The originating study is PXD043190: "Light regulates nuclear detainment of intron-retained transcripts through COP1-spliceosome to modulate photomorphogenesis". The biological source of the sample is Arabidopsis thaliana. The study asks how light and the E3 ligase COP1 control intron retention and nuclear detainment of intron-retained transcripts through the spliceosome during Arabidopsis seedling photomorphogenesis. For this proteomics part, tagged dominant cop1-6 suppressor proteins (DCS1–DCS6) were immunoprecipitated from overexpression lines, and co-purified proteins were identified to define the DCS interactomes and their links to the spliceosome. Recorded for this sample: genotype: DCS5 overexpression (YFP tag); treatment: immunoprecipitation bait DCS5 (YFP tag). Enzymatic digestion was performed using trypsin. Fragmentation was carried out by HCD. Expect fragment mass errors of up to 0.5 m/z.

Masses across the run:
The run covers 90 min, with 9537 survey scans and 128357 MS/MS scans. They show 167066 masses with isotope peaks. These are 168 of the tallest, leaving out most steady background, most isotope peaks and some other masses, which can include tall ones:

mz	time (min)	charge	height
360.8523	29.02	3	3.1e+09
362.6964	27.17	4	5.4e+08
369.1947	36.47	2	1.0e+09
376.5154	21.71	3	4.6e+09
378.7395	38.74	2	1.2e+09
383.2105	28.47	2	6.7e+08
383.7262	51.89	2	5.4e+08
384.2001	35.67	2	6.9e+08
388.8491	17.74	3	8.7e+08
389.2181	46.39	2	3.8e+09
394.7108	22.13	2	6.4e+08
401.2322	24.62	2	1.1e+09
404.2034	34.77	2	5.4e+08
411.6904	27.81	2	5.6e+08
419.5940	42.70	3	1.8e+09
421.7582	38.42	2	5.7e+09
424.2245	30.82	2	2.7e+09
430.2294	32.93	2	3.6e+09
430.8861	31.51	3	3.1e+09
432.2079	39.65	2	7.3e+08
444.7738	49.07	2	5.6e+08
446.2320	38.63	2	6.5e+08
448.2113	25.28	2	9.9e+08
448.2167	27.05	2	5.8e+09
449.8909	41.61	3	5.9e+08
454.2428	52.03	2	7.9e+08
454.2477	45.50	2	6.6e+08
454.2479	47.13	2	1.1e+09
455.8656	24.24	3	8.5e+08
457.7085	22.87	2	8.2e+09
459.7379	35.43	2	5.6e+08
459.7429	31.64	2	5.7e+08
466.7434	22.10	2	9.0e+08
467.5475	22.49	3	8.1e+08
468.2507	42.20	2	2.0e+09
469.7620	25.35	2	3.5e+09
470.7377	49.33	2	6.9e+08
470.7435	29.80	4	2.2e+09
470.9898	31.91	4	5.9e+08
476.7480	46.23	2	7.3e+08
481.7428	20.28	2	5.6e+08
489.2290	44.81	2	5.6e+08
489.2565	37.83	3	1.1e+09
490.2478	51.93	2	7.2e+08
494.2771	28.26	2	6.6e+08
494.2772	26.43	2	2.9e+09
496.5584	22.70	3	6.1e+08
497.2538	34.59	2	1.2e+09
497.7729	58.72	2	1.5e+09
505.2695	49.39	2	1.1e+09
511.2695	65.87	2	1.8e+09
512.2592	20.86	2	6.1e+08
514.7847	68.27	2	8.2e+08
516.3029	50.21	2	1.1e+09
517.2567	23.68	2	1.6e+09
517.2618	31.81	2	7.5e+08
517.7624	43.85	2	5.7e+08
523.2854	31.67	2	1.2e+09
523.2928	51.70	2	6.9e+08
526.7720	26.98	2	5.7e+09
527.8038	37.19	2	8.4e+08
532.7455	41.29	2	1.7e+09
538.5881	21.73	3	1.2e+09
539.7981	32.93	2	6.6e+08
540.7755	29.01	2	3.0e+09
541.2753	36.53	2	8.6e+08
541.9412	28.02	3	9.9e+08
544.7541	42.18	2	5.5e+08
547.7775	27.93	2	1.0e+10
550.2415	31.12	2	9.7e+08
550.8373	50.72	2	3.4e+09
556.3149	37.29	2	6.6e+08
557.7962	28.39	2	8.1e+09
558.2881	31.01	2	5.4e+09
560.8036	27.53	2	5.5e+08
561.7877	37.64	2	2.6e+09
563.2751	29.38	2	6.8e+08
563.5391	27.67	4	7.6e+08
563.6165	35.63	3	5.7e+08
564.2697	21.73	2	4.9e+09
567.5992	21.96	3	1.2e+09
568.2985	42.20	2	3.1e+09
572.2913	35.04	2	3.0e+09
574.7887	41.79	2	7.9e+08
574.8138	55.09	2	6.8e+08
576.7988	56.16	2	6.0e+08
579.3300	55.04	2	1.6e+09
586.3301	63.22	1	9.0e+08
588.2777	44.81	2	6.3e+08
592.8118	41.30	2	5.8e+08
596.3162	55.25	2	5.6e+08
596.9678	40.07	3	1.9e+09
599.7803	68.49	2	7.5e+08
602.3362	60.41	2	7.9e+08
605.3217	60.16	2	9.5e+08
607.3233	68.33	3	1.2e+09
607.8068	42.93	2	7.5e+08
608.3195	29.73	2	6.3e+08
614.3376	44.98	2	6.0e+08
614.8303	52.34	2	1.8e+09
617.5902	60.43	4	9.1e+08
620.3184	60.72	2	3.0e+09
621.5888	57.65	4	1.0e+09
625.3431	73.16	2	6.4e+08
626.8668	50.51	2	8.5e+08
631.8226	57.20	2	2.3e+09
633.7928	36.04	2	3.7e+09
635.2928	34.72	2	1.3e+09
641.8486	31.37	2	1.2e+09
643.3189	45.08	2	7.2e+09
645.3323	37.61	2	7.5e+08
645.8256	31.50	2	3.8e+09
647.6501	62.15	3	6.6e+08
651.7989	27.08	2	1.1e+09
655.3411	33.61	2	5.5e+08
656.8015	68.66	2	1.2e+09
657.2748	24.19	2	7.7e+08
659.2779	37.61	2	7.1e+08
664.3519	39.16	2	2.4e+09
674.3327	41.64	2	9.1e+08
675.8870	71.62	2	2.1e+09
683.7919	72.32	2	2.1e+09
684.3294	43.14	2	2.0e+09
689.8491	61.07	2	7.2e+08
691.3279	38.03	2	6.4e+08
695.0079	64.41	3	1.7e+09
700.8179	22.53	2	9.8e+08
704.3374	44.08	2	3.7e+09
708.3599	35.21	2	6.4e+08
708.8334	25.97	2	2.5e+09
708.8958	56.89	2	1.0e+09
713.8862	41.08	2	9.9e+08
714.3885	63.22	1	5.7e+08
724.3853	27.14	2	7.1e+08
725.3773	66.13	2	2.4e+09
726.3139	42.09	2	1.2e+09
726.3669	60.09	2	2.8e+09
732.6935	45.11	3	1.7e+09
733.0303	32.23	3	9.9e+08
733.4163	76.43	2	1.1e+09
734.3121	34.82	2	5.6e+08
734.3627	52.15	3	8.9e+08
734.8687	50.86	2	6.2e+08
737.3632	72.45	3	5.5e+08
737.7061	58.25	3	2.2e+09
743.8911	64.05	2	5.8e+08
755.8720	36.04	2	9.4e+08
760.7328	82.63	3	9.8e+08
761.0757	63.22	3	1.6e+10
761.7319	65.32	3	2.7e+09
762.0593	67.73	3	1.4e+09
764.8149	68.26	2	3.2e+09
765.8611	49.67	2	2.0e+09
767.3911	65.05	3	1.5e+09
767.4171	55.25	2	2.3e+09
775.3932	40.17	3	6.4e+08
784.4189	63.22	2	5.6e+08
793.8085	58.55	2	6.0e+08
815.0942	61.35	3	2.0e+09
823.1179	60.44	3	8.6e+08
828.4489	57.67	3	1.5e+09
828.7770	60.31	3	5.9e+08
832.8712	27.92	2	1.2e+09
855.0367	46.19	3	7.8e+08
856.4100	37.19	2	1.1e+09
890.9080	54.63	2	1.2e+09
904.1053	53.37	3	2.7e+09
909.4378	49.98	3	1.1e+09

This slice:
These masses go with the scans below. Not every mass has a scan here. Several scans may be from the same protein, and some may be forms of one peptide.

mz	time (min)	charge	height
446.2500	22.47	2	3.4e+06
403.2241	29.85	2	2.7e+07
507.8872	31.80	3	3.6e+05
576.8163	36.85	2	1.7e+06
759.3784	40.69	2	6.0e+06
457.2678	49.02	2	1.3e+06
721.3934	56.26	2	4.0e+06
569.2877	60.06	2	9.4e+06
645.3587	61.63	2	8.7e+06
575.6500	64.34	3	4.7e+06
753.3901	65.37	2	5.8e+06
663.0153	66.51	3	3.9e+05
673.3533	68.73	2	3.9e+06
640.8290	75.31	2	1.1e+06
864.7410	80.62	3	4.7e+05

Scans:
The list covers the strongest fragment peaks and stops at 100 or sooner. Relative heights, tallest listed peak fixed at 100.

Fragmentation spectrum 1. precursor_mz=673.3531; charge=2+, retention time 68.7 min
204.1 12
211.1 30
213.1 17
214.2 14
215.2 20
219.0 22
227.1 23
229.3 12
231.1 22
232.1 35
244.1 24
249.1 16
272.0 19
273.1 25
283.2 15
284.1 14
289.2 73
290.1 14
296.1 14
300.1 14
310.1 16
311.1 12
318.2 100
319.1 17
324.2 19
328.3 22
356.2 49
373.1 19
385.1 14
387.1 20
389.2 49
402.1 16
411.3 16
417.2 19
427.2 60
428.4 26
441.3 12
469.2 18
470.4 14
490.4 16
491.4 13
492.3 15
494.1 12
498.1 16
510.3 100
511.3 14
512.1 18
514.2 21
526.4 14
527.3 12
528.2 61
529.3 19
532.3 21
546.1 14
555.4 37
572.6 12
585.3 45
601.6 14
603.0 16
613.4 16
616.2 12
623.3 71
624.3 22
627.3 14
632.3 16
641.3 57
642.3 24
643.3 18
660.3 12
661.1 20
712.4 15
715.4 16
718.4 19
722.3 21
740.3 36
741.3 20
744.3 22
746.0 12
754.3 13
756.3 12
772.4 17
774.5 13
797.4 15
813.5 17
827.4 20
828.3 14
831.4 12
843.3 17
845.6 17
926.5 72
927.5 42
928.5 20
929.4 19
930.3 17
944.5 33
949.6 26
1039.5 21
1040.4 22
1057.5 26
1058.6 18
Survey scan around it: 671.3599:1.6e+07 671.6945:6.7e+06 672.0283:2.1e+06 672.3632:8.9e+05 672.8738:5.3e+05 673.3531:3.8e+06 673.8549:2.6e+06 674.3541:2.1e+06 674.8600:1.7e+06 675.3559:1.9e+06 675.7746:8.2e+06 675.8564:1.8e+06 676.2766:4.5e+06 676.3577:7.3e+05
Fragment assignments: {"y(3) +VGN": 289.2, "y(4) +I": 402.1, "b(3) +IGF": 318.2, "b(4) +V": 417.2, "b(5) +P": 514.2, "b(7) +EE": 772.4, "b(8) +A": 843.3, "b(9) +T": 944.5, "b(10) +I": 1057.5, "b(3)-H2O": 300.1, "b(7)-H2O": 754.3, "b(9)-H2O": 926.5, "b(10)-H2O": 1039.5, "a(4)": 389.2, "b(9)-H2O 13C": 927.5, "b(10) 13C": 1058.6}
Best match: IGFVPEEATIVGN (almost certain, 99%)
From: Ferredoxin-dependent glutamate synthase 1, chloroplastic/mitochondrial (GLU1, Q9ZNZ7)

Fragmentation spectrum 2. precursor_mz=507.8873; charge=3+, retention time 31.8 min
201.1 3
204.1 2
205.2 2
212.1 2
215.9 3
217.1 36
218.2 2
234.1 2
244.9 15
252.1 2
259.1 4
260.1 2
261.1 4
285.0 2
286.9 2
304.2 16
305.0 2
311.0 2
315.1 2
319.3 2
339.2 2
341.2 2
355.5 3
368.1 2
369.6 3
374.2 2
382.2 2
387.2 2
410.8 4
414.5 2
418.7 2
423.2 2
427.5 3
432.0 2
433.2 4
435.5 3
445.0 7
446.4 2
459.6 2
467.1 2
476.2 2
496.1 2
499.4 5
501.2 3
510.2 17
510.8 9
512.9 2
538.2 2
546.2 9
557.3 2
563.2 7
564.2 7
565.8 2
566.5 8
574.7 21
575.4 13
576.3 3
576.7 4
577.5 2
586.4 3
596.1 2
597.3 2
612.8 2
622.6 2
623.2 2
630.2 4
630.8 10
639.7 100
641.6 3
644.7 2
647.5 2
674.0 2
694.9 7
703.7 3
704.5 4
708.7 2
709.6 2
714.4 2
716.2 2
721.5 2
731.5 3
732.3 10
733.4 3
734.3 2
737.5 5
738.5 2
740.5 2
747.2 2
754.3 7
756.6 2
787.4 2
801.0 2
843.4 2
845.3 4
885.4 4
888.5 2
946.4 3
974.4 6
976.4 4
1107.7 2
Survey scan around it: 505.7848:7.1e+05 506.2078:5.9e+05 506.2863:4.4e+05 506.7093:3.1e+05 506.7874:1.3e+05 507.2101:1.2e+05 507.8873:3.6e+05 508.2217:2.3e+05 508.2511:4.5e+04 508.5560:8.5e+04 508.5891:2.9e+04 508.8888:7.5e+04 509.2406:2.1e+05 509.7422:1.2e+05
Fragment assignments: {"y(2) +ER": 304.2, "y(3) +E": 433.2, "y(4) +I": 546.2, "y(6) +GE": 732.3, "y(8)^2 +MR": 510.2, "y(9)^2 +E": 574.7, "y(10)^2 +E": 639.7, "y(11)^2 +E": 703.7, "b(2) +DE": 244.9, "b(3) +E": 374.2, "b(8)": 976.4, "y(9)-NH3^2": 566.5, "a(2)": 217.1, "y(6) 13C": 733.4}
Best match: DEEEMRGEIEER (almost certain, 99%)
From: Histone-binding protein MSI1 (MSI1, O22467)

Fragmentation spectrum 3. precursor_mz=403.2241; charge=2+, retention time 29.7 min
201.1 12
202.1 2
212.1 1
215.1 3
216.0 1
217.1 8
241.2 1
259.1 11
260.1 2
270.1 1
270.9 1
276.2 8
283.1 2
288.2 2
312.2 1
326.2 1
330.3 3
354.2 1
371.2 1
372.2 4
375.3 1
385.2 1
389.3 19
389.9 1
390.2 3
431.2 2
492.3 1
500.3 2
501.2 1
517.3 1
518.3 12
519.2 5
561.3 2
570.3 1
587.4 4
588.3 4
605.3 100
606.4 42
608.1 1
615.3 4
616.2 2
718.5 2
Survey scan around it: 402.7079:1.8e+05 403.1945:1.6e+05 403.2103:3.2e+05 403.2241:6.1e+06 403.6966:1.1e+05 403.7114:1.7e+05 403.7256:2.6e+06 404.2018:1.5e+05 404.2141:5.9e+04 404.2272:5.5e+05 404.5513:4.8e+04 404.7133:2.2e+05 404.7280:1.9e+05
Fragment assignments: {"y(2) +TR": 276.2, "y(3) +I": 389.3, "y(4) +E": 518.3, "y(5) +S": 605.3, "b(2) +SL": 201.1, "y(2)-NH3": 259.1, "y(3)-NH3": 372.2, "y(4)-H2O": 500.3, "y(5)-H2O": 587.4, "y(4) 13C": 519.2, "y(5) 13C": 606.4}
Best match: SLSEITR (highly likely, 85%); alternatively another sequence or form (less likely, 15%)
From: a variant or close relative of Glycolate oxidase 1 (GLO1, Q9LRR9)

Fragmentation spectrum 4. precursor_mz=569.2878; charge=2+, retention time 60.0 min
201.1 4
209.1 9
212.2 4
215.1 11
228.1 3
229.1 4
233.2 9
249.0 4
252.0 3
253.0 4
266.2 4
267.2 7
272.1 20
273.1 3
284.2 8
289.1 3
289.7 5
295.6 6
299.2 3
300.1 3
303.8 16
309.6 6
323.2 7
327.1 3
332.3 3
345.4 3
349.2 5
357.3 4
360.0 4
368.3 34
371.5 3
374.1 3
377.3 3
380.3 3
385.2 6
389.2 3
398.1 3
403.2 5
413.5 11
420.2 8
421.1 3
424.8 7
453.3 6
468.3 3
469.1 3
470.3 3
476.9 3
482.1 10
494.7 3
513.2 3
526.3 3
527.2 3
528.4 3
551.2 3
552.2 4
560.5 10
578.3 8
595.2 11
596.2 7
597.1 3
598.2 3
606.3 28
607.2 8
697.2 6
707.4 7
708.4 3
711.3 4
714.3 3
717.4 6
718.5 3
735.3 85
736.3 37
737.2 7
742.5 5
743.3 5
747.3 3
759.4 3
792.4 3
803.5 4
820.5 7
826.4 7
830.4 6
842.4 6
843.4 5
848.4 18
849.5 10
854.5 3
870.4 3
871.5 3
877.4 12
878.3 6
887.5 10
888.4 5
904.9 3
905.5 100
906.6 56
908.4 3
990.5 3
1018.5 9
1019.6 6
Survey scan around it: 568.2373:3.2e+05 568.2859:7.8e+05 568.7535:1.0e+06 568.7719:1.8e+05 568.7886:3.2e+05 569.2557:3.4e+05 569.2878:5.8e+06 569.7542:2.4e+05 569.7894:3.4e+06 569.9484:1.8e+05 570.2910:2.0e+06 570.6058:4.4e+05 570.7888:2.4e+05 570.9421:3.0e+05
Fragment assignments: {"y(2) +LT": 233.2, "b(2) +HA": 209.1, "b(3) +G": 266.2, "b(4) +G": 323.2, "b(5) +P": 420.2, "b(6) +W": 606.3, "b(6)^2": 303.8, "b(7) +E": 735.3, "b(7)^2": 368.3, "b(8) +L": 848.4, "b(9) +G": 905.5, "b(10) +L": 1018.5, "y(2)-H2O": 215.1, "y(3)-H2O": 272.1, "y(8)-H2O": 854.5, "b(7)-H2O": 717.4, "b(9)-H2O": 887.5, "a(6)": 578.3, "a(9)": 877.4, "precursor-H2O^2": 560.5, "b(6) 13C": 607.2, "b(7) 13C": 736.3, "b(8) 13C": 849.5, "b(9)-H2O 13C": 888.4, "b(9) 13C": 906.6, "b(10) 13C": 1019.6}
Best match: HAGGPWELGLT (almost certain, 99%)
From: Ferredoxin-dependent glutamate synthase 1, chloroplastic/mitochondrial (GLU1, Q9ZNZ7)

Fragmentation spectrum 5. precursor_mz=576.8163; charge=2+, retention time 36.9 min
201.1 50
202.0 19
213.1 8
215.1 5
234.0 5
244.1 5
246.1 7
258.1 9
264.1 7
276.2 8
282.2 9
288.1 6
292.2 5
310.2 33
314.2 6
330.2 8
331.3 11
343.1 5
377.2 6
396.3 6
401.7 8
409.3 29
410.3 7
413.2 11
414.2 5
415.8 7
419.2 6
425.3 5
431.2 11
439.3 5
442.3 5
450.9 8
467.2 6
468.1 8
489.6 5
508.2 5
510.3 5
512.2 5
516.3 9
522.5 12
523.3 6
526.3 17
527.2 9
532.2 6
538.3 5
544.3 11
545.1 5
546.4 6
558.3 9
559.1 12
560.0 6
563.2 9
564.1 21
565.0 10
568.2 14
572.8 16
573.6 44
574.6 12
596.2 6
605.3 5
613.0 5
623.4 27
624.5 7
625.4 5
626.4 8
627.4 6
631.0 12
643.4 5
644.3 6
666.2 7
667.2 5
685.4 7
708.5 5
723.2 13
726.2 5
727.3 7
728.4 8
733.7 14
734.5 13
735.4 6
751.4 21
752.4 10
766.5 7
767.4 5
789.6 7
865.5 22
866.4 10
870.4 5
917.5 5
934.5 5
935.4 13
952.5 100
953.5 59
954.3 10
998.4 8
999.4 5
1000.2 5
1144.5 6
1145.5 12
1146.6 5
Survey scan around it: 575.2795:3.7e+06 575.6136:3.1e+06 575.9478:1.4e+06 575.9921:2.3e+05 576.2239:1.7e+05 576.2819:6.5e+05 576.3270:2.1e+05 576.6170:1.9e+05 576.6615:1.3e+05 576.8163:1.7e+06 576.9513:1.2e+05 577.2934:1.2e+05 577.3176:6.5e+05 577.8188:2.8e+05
Fragment assignments: {"y(2) +YK": 310.2, "y(3) +V": 409.3, "y(4) +I": 522.5, "y(5) +T": 623.4, "y(6) +Q": 751.4, "y(7) +N": 865.5, "y(8) +S": 952.5, "b(2) +SL": 201.1, "b(3) +S": 288.1, "y(2)-H2O": 292.2, "y(5)-H2O": 605.3, "y(6)-NH3": 734.5, "y(8)-H2O": 934.5, "y(8)-NH3": 935.4, "b(5)-H2O": 512.2, "b(7)-NH3": 727.3, "y(3) 13C": 410.3, "y(4) 13C": 523.3, "y(5) 13C": 624.5, "y(6)-NH3 13C": 735.4, "y(6) 13C": 752.4, "y(7) 13C": 866.4, "y(8) 13C": 953.5}
Best match: SLSNQTIVYK (almost certain, 99%)
From: Ferredoxin-dependent glutamate synthase 1, chloroplastic/mitochondrial (GLU1, Q9ZNZ7) (or a close relative)

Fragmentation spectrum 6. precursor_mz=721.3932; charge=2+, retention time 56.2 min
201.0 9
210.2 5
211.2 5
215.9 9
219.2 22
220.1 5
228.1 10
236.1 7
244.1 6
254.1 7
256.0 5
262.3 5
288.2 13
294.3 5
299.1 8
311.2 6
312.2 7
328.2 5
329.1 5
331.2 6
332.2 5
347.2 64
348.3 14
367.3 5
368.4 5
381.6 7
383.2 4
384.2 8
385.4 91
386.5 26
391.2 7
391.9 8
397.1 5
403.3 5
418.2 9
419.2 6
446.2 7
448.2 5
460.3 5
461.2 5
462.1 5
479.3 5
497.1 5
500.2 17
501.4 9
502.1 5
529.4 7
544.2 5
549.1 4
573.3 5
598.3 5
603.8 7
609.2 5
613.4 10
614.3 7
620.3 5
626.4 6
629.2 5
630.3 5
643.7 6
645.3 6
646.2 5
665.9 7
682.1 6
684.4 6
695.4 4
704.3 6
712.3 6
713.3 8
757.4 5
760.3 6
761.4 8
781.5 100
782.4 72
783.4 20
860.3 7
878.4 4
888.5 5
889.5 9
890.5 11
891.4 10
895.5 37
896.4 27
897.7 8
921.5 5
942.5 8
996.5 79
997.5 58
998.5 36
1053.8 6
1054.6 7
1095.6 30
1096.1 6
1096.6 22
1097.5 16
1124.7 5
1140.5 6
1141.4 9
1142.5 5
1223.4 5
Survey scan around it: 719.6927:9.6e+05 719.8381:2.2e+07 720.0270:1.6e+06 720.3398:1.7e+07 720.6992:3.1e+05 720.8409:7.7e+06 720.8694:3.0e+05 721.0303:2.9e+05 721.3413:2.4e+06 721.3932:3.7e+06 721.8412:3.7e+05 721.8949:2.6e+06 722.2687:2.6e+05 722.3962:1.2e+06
Fragment assignments: {"y(2) +LR": 288.2, "y(3) +P": 385.4, "y(4) +D": 500.2, "y(5) +I": 613.4, "y(6) +A": 684.4, "y(7) +P": 781.5, "y(8) +N": 895.5, "y(9) +T": 996.5, "y(10) +V": 1095.6, "b(2) +FA": 219.2, "b(3) +Q": 347.2, "b(4) +V": 446.2, "b(9)": 942.5, "y(3)-H2O": 367.3, "b(2)-H2O": 201.0, "a(4)": 418.2, "y(3) 13C": 386.5, "y(8) 13C": 896.4, "y(9) 13C": 997.5}
Best match: FAQVTNPAIDPLR (almost certain, 99%)
From: Ferredoxin-dependent glutamate synthase 1, chloroplastic/mitochondrial (GLU1, Q9ZNZ7) (or a close relative)

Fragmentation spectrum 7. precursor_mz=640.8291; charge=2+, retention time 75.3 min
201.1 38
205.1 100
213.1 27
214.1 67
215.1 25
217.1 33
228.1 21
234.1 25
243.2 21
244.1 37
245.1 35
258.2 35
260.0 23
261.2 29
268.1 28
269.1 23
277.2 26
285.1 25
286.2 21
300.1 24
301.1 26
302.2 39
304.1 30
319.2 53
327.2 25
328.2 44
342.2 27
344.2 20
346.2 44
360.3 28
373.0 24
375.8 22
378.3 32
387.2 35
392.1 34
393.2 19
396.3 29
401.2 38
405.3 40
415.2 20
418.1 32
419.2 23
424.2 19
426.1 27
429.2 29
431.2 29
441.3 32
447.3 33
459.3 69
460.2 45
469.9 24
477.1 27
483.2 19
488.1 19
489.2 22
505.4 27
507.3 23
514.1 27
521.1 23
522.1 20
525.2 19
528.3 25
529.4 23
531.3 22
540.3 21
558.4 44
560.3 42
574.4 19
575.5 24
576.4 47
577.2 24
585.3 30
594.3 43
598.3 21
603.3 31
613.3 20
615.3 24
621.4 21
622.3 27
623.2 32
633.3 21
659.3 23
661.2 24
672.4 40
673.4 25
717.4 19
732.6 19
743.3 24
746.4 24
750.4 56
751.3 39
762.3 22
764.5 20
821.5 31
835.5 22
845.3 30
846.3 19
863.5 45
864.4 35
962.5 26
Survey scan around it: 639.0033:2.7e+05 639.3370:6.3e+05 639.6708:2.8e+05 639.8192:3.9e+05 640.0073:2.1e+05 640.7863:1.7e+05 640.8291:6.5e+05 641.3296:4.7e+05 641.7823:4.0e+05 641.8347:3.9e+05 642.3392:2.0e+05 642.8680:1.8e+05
Fragment assignments: {"y(3) +NAD": 319.2, "y(4) +V": 418.1, "y(5) +L": 531.3, "b(3) +FGV": 304.1, "b(4) +T": 405.3, "b(6) +PT": 603.3, "b(7) +F": 750.4, "b(8) +L": 863.5, "b(9) +V": 962.5, "y(3)-H2O": 301.1, "y(7)-NH3": 762.3, "b(4)-H2O": 387.2, "b(6)-H2O": 585.3, "y(2) or b(2)": 205.1}
Best match: FGVTPTFLVNAD (almost certain, 99%)
From: Ferredoxin-dependent glutamate synthase 1, chloroplastic/mitochondrial (GLU1, Q9ZNZ7) (or a close relative)

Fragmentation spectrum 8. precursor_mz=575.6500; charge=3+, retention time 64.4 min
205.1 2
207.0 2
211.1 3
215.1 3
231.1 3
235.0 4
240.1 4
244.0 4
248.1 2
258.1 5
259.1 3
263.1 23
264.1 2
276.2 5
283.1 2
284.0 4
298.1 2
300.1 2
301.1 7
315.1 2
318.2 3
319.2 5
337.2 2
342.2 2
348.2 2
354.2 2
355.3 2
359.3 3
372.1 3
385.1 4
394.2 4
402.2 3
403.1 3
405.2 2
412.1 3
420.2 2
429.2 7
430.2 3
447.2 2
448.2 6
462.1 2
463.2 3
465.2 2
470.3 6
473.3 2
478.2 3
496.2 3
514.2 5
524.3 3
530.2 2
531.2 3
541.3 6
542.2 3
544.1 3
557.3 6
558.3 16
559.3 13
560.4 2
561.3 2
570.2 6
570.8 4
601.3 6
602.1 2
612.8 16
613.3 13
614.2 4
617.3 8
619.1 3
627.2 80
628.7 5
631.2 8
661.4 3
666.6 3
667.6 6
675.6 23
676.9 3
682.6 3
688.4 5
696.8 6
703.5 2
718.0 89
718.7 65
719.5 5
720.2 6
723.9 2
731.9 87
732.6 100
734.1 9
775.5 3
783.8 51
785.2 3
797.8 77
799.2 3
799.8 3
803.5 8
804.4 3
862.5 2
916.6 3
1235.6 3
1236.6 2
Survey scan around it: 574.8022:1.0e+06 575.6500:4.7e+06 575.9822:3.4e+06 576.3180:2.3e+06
Fragment assignments: {"y(2) +ML": 263.1, "y(4) +PI": 473.3, "b(3) +SDR": 359.3, "b(5) +LE": 601.3, "b(12)^2": 675.6, "b(13)^2 +I": 731.9, "b(14)^2 +M": 797.8, "b(11)^2 or y(11)^2": 627.2}
Best match: SDRLEPTRPSIPIML (almost certain, 98%)
From: Ferredoxin-dependent glutamate synthase 1, chloroplastic/mitochondrial (GLU1, Q9ZNZ7)

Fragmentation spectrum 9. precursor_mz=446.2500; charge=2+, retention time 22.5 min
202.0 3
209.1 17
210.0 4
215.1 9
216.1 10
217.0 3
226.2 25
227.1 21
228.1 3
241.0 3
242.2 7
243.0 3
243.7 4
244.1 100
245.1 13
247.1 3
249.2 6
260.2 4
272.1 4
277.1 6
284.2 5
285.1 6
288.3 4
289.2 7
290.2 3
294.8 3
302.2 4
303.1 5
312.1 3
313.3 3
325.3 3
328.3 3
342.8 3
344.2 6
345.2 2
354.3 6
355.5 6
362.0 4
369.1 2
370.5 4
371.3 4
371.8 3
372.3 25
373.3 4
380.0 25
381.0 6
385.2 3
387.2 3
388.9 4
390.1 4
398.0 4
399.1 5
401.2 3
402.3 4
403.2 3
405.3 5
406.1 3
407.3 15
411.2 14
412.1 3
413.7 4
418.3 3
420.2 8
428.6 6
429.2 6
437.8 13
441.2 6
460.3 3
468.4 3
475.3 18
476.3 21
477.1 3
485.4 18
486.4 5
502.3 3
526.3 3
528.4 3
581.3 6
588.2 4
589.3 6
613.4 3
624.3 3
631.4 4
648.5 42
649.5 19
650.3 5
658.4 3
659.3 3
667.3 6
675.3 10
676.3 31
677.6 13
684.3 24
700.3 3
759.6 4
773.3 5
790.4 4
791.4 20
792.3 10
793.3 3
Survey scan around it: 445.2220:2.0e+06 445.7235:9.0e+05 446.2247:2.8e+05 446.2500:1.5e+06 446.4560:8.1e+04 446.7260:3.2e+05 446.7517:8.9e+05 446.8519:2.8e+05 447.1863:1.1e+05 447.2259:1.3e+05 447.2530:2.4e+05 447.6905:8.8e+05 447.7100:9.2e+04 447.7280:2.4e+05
Fragment assignments: {"y(3) +KPK": 372.3, "y(4) +L": 485.4, "y(5) +Y": 648.5, "b(3) +DQY": 407.3, "y(4)-NH3": 468.4, "b(4)-H2O": 502.3, "a(2)": 216.1, "b(2)-H2O or y(2)-H2O": 226.2, "b(2) or y(2)": 244.1, "y(3) 13C": 373.3, "y(4) 13C": 486.4, "y(5) 13C": 649.5}
Best match: DQYLKPK (almost certain, 99%)
From: Ferredoxin-dependent glutamate synthase 1, chloroplastic/mitochondrial (GLU1, Q9ZNZ7)

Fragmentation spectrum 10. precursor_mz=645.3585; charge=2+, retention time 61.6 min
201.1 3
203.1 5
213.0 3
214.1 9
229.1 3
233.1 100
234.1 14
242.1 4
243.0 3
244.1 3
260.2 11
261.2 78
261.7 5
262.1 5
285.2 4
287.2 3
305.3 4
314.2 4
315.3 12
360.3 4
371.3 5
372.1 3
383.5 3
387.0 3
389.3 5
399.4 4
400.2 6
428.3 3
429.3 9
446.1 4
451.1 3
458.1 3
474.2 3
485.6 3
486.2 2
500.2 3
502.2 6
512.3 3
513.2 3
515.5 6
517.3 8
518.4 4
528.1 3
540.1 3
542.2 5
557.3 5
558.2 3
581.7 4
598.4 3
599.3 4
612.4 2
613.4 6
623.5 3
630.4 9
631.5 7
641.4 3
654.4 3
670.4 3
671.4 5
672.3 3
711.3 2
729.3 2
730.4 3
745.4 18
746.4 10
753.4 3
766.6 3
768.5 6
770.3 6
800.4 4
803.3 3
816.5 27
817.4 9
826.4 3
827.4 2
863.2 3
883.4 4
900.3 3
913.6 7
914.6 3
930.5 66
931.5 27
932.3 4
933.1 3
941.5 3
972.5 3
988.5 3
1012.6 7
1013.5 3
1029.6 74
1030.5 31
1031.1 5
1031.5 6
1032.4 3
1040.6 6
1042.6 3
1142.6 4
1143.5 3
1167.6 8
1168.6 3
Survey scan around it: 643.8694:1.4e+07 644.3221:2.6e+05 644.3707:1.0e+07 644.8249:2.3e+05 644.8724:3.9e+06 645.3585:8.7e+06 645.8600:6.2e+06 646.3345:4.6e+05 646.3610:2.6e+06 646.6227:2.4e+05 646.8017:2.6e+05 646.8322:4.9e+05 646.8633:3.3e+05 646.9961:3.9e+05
Fragment assignments: {"y(2) +IK": 260.2, "y(3) +E": 389.3, "y(5) +QL": 630.4, "y(6) +D": 745.4, "y(7) +A": 816.5, "y(8) +N": 930.5, "y(9) +V": 1029.6, "y(10) +L": 1142.6, "b(2) +FL": 261.2, "y(2)-H2O": 242.1, "y(3)-H2O": 371.3, "y(5)-H2O": 612.4, "y(5)-NH3": 613.4, "a(2)": 233.1, "a(5)": 517.3, "y(6) 13C": 746.4, "y(7) 13C": 817.4, "y(8) 13C": 931.5}
Best match: FLVNADQLEIK (almost certain, 99%)
From: Ferredoxin-dependent glutamate synthase 1, chloroplastic/mitochondrial (GLU1, Q9ZNZ7) (or a close relative)

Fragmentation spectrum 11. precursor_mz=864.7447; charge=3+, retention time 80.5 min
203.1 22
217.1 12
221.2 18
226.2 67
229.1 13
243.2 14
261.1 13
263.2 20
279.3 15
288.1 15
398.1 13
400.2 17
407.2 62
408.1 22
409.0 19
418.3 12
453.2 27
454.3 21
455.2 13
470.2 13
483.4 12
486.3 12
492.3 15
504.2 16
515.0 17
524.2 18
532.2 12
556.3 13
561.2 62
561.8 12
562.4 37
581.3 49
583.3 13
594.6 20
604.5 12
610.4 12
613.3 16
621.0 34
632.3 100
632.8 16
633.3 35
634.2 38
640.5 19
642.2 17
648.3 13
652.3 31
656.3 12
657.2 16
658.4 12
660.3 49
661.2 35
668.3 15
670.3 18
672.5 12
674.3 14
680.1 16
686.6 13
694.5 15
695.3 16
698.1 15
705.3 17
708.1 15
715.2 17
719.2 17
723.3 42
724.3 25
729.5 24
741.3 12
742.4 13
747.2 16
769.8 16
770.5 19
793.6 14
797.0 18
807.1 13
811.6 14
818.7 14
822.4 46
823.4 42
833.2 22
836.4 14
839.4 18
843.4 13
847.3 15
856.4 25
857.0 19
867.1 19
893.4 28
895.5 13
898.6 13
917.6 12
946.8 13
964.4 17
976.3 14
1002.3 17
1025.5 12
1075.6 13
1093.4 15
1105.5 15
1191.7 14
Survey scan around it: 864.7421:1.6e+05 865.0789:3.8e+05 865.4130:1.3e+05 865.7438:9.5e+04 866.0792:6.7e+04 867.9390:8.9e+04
Fragment assignments: none made
Best match: unidentified

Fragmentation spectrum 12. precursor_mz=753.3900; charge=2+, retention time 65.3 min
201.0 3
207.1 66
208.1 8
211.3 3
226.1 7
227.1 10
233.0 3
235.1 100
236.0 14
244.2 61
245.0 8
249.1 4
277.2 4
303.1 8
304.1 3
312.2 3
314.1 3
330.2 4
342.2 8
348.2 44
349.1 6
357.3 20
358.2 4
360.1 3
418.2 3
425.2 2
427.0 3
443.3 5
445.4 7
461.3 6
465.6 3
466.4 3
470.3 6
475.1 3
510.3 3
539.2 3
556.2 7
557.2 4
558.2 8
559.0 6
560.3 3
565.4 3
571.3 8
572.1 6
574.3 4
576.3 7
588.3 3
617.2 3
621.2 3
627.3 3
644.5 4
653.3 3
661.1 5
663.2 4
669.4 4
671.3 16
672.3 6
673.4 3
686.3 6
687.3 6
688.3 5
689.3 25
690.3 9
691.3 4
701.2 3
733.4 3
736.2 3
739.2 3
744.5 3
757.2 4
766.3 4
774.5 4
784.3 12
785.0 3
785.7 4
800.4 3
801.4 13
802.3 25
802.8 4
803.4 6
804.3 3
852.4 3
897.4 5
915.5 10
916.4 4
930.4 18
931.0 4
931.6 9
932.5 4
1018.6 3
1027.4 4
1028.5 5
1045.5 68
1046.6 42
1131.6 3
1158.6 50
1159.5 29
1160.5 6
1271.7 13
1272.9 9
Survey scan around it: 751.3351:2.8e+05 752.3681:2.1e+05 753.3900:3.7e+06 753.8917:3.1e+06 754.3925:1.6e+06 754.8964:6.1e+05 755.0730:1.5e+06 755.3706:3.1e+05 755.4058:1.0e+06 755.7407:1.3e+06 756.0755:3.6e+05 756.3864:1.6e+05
Fragment assignments: {"y(2) +PK": 244.2, "y(3) +L": 357.3, "y(4) +L": 470.3, "y(5) +T": 571.3, "y(7) +DD": 801.4, "y(8) +E": 930.4, "y(9) +D": 1045.5, "y(10) +L": 1158.6, "y(11) +L": 1271.7, "b(2) +AY": 235.1, "b(3) +L": 348.2, "b(4) +L": 461.3, "b(5) +D": 576.3, "y(2)-H2O": 226.1, "y(2)-NH3": 227.1, "y(6)-NH3": 669.4, "y(7)-NH3": 784.3, "b(3)-H2O": 330.2, "b(4)-H2O": 443.3, "b(5)-H2O": 558.2, "b(6)-H2O": 687.3, "b(7)-H2O": 802.3, "b(10)-H2O": 1131.6, "a(2)": 207.1, "y(3) 13C": 358.2, "y(9) 13C": 1046.6, "y(10) 13C": 1159.5, "y(11) 13C": 1272.9}
Best match: AYLLDEDDTLLPK (almost certain, 99%)
From: Ferredoxin-dependent glutamate synthase 1, chloroplastic/mitochondrial (GLU1, Q9ZNZ7)

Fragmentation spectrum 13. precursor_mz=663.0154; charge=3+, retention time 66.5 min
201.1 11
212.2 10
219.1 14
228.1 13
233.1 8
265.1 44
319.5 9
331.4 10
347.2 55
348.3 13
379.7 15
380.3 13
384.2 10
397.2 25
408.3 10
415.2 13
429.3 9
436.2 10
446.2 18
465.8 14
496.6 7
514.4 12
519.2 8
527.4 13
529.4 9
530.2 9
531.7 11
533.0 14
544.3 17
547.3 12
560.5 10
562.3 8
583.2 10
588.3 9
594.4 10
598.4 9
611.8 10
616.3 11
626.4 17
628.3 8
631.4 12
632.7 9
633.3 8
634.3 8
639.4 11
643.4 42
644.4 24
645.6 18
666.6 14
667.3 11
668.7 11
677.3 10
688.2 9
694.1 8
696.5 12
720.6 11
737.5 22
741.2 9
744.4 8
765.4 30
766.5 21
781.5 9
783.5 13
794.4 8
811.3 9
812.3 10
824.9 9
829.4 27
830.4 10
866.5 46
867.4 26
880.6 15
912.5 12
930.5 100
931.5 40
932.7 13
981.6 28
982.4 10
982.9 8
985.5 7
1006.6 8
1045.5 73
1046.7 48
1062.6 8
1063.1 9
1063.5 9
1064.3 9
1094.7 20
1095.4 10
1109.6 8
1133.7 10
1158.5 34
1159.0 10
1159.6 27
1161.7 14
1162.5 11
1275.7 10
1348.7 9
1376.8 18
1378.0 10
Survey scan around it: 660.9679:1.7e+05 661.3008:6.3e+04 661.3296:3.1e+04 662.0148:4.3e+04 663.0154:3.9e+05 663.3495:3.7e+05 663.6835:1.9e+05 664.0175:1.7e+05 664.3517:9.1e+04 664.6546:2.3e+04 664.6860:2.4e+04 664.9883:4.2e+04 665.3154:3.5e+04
Compared with scan 6, the neutral mass is about 545.25 Da heavier. Recurring here: scan 6's b(2), b(3) and b(4). Moved by the same mass: scan 6's y(3) to 930.5 (y(8) here), y(4) to 1045.5 (y(9) here), y(5) to 1158.5 (y(10) here).
Fragment assignments: {"y(2) +VM(ox)": 265.1, "y(8)": 930.5, "y(8)^2": 465.8, "y(9) +D": 1045.5, "y(10) +I": 1158.5, "b(2) +FA": 219.1, "b(3) +Q": 347.2, "b(4) +V": 446.2, "b(5) +T": 547.3, "b(8) +NPA": 829.4, "b(10)^2 +ID": 529.4, "b(12)^2 +PL": 634.3, "y(8)-H2O": 912.5, "b(2)-H2O": 201.1, "b(5)-NH3": 530.2, "a(5)": 519.2, "a(6)": 633.3, "b(8) 13C": 830.4, "y(8) 13C": 931.5, "y(9) 13C": 1046.7}
Best match: FAQVTNPAIDPLREGLVM(ox) (almost certain, 99%)
From: Ferredoxin-dependent glutamate synthase 1, chloroplastic/mitochondrial (GLU1, Q9ZNZ7) (or a close relative)

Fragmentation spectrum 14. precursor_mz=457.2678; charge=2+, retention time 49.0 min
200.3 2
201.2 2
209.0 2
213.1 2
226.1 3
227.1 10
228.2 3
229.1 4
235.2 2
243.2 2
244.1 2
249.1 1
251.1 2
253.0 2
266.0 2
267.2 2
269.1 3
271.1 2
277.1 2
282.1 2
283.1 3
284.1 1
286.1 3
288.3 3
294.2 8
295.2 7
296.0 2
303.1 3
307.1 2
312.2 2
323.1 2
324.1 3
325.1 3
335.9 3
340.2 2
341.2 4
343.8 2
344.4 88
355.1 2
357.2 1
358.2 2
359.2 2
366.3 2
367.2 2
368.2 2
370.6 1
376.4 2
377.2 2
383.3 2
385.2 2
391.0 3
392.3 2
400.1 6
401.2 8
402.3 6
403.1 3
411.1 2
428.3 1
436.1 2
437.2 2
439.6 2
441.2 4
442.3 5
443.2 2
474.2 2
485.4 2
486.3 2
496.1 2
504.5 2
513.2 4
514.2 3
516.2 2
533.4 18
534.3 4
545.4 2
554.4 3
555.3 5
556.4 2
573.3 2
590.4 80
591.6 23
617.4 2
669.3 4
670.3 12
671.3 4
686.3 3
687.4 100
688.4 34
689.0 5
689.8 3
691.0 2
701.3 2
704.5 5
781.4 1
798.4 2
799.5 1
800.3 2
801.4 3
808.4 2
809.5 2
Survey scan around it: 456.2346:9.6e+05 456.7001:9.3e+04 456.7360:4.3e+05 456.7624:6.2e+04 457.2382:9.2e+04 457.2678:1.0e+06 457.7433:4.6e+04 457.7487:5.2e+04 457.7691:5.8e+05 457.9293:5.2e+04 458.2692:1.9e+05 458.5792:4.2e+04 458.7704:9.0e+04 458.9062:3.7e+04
Fragment assignments: {"y(2) +IR": 288.3, "y(3) +N": 402.3, "y(4) +M": 533.4, "y(5) +G": 590.4, "y(6) +P": 687.4, "y(6)^2": 344.4, "b(2) +LI": 227.1, "y(2)-NH3": 271.1, "y(6)-NH3": 670.3, "y(4) 13C": 534.3, "y(5) 13C": 591.6, "y(6)-NH3 13C": 671.3, "y(6) 13C": 688.4}
Best match: LIPGMNIR (almost certain, 99%)
From: Ferredoxin-dependent glutamate synthase 1, chloroplastic/mitochondrial (GLU1, Q9ZNZ7)

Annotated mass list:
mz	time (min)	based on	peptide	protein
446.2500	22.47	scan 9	DQYLKPK	GLU1
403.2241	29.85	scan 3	SLSEITR	a variant or close relative of GLO1
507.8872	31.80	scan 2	DEEEMRGEIEER	MSI1
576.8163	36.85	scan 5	SLSNQTIVYK	GLU1 (or a close relative)
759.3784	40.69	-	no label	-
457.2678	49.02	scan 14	LIPGMNIR	GLU1
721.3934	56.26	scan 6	FAQVTNPAIDPLR	GLU1 (or a close relative)
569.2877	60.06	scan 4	HAGGPWELGLT	GLU1
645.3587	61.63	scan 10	FLVNADQLEIK	GLU1 (or a close relative)
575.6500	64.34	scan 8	SDRLEPTRPSIPIML	GLU1
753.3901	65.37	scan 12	AYLLDEDDTLLPK	GLU1
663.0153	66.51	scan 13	FAQVTNPAIDPLREGLVM(ox)	GLU1 (or a close relative)
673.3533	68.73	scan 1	IGFVPEEATIVGN	GLU1
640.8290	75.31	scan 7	FGVTPTFLVNAD	GLU1 (or a close relative)
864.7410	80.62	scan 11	no label	-

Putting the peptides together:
- Scans 1, 4, 5, 6, 7, 8, 9, 10, 12, 13 and 14: 11 peptides of Ferredoxin-dependent glutamate synthase 1, chloroplastic/mitochondrial (GLU1, Q9ZNZ7). These scans cover residues 277-286, 608-625, 666-672, 716-730, 1050-1066, 1175-1185, 1417-1424, 1450-1462 and 1529-1541 of its 1622 residues. 5 of the peptides could also come from a close relative.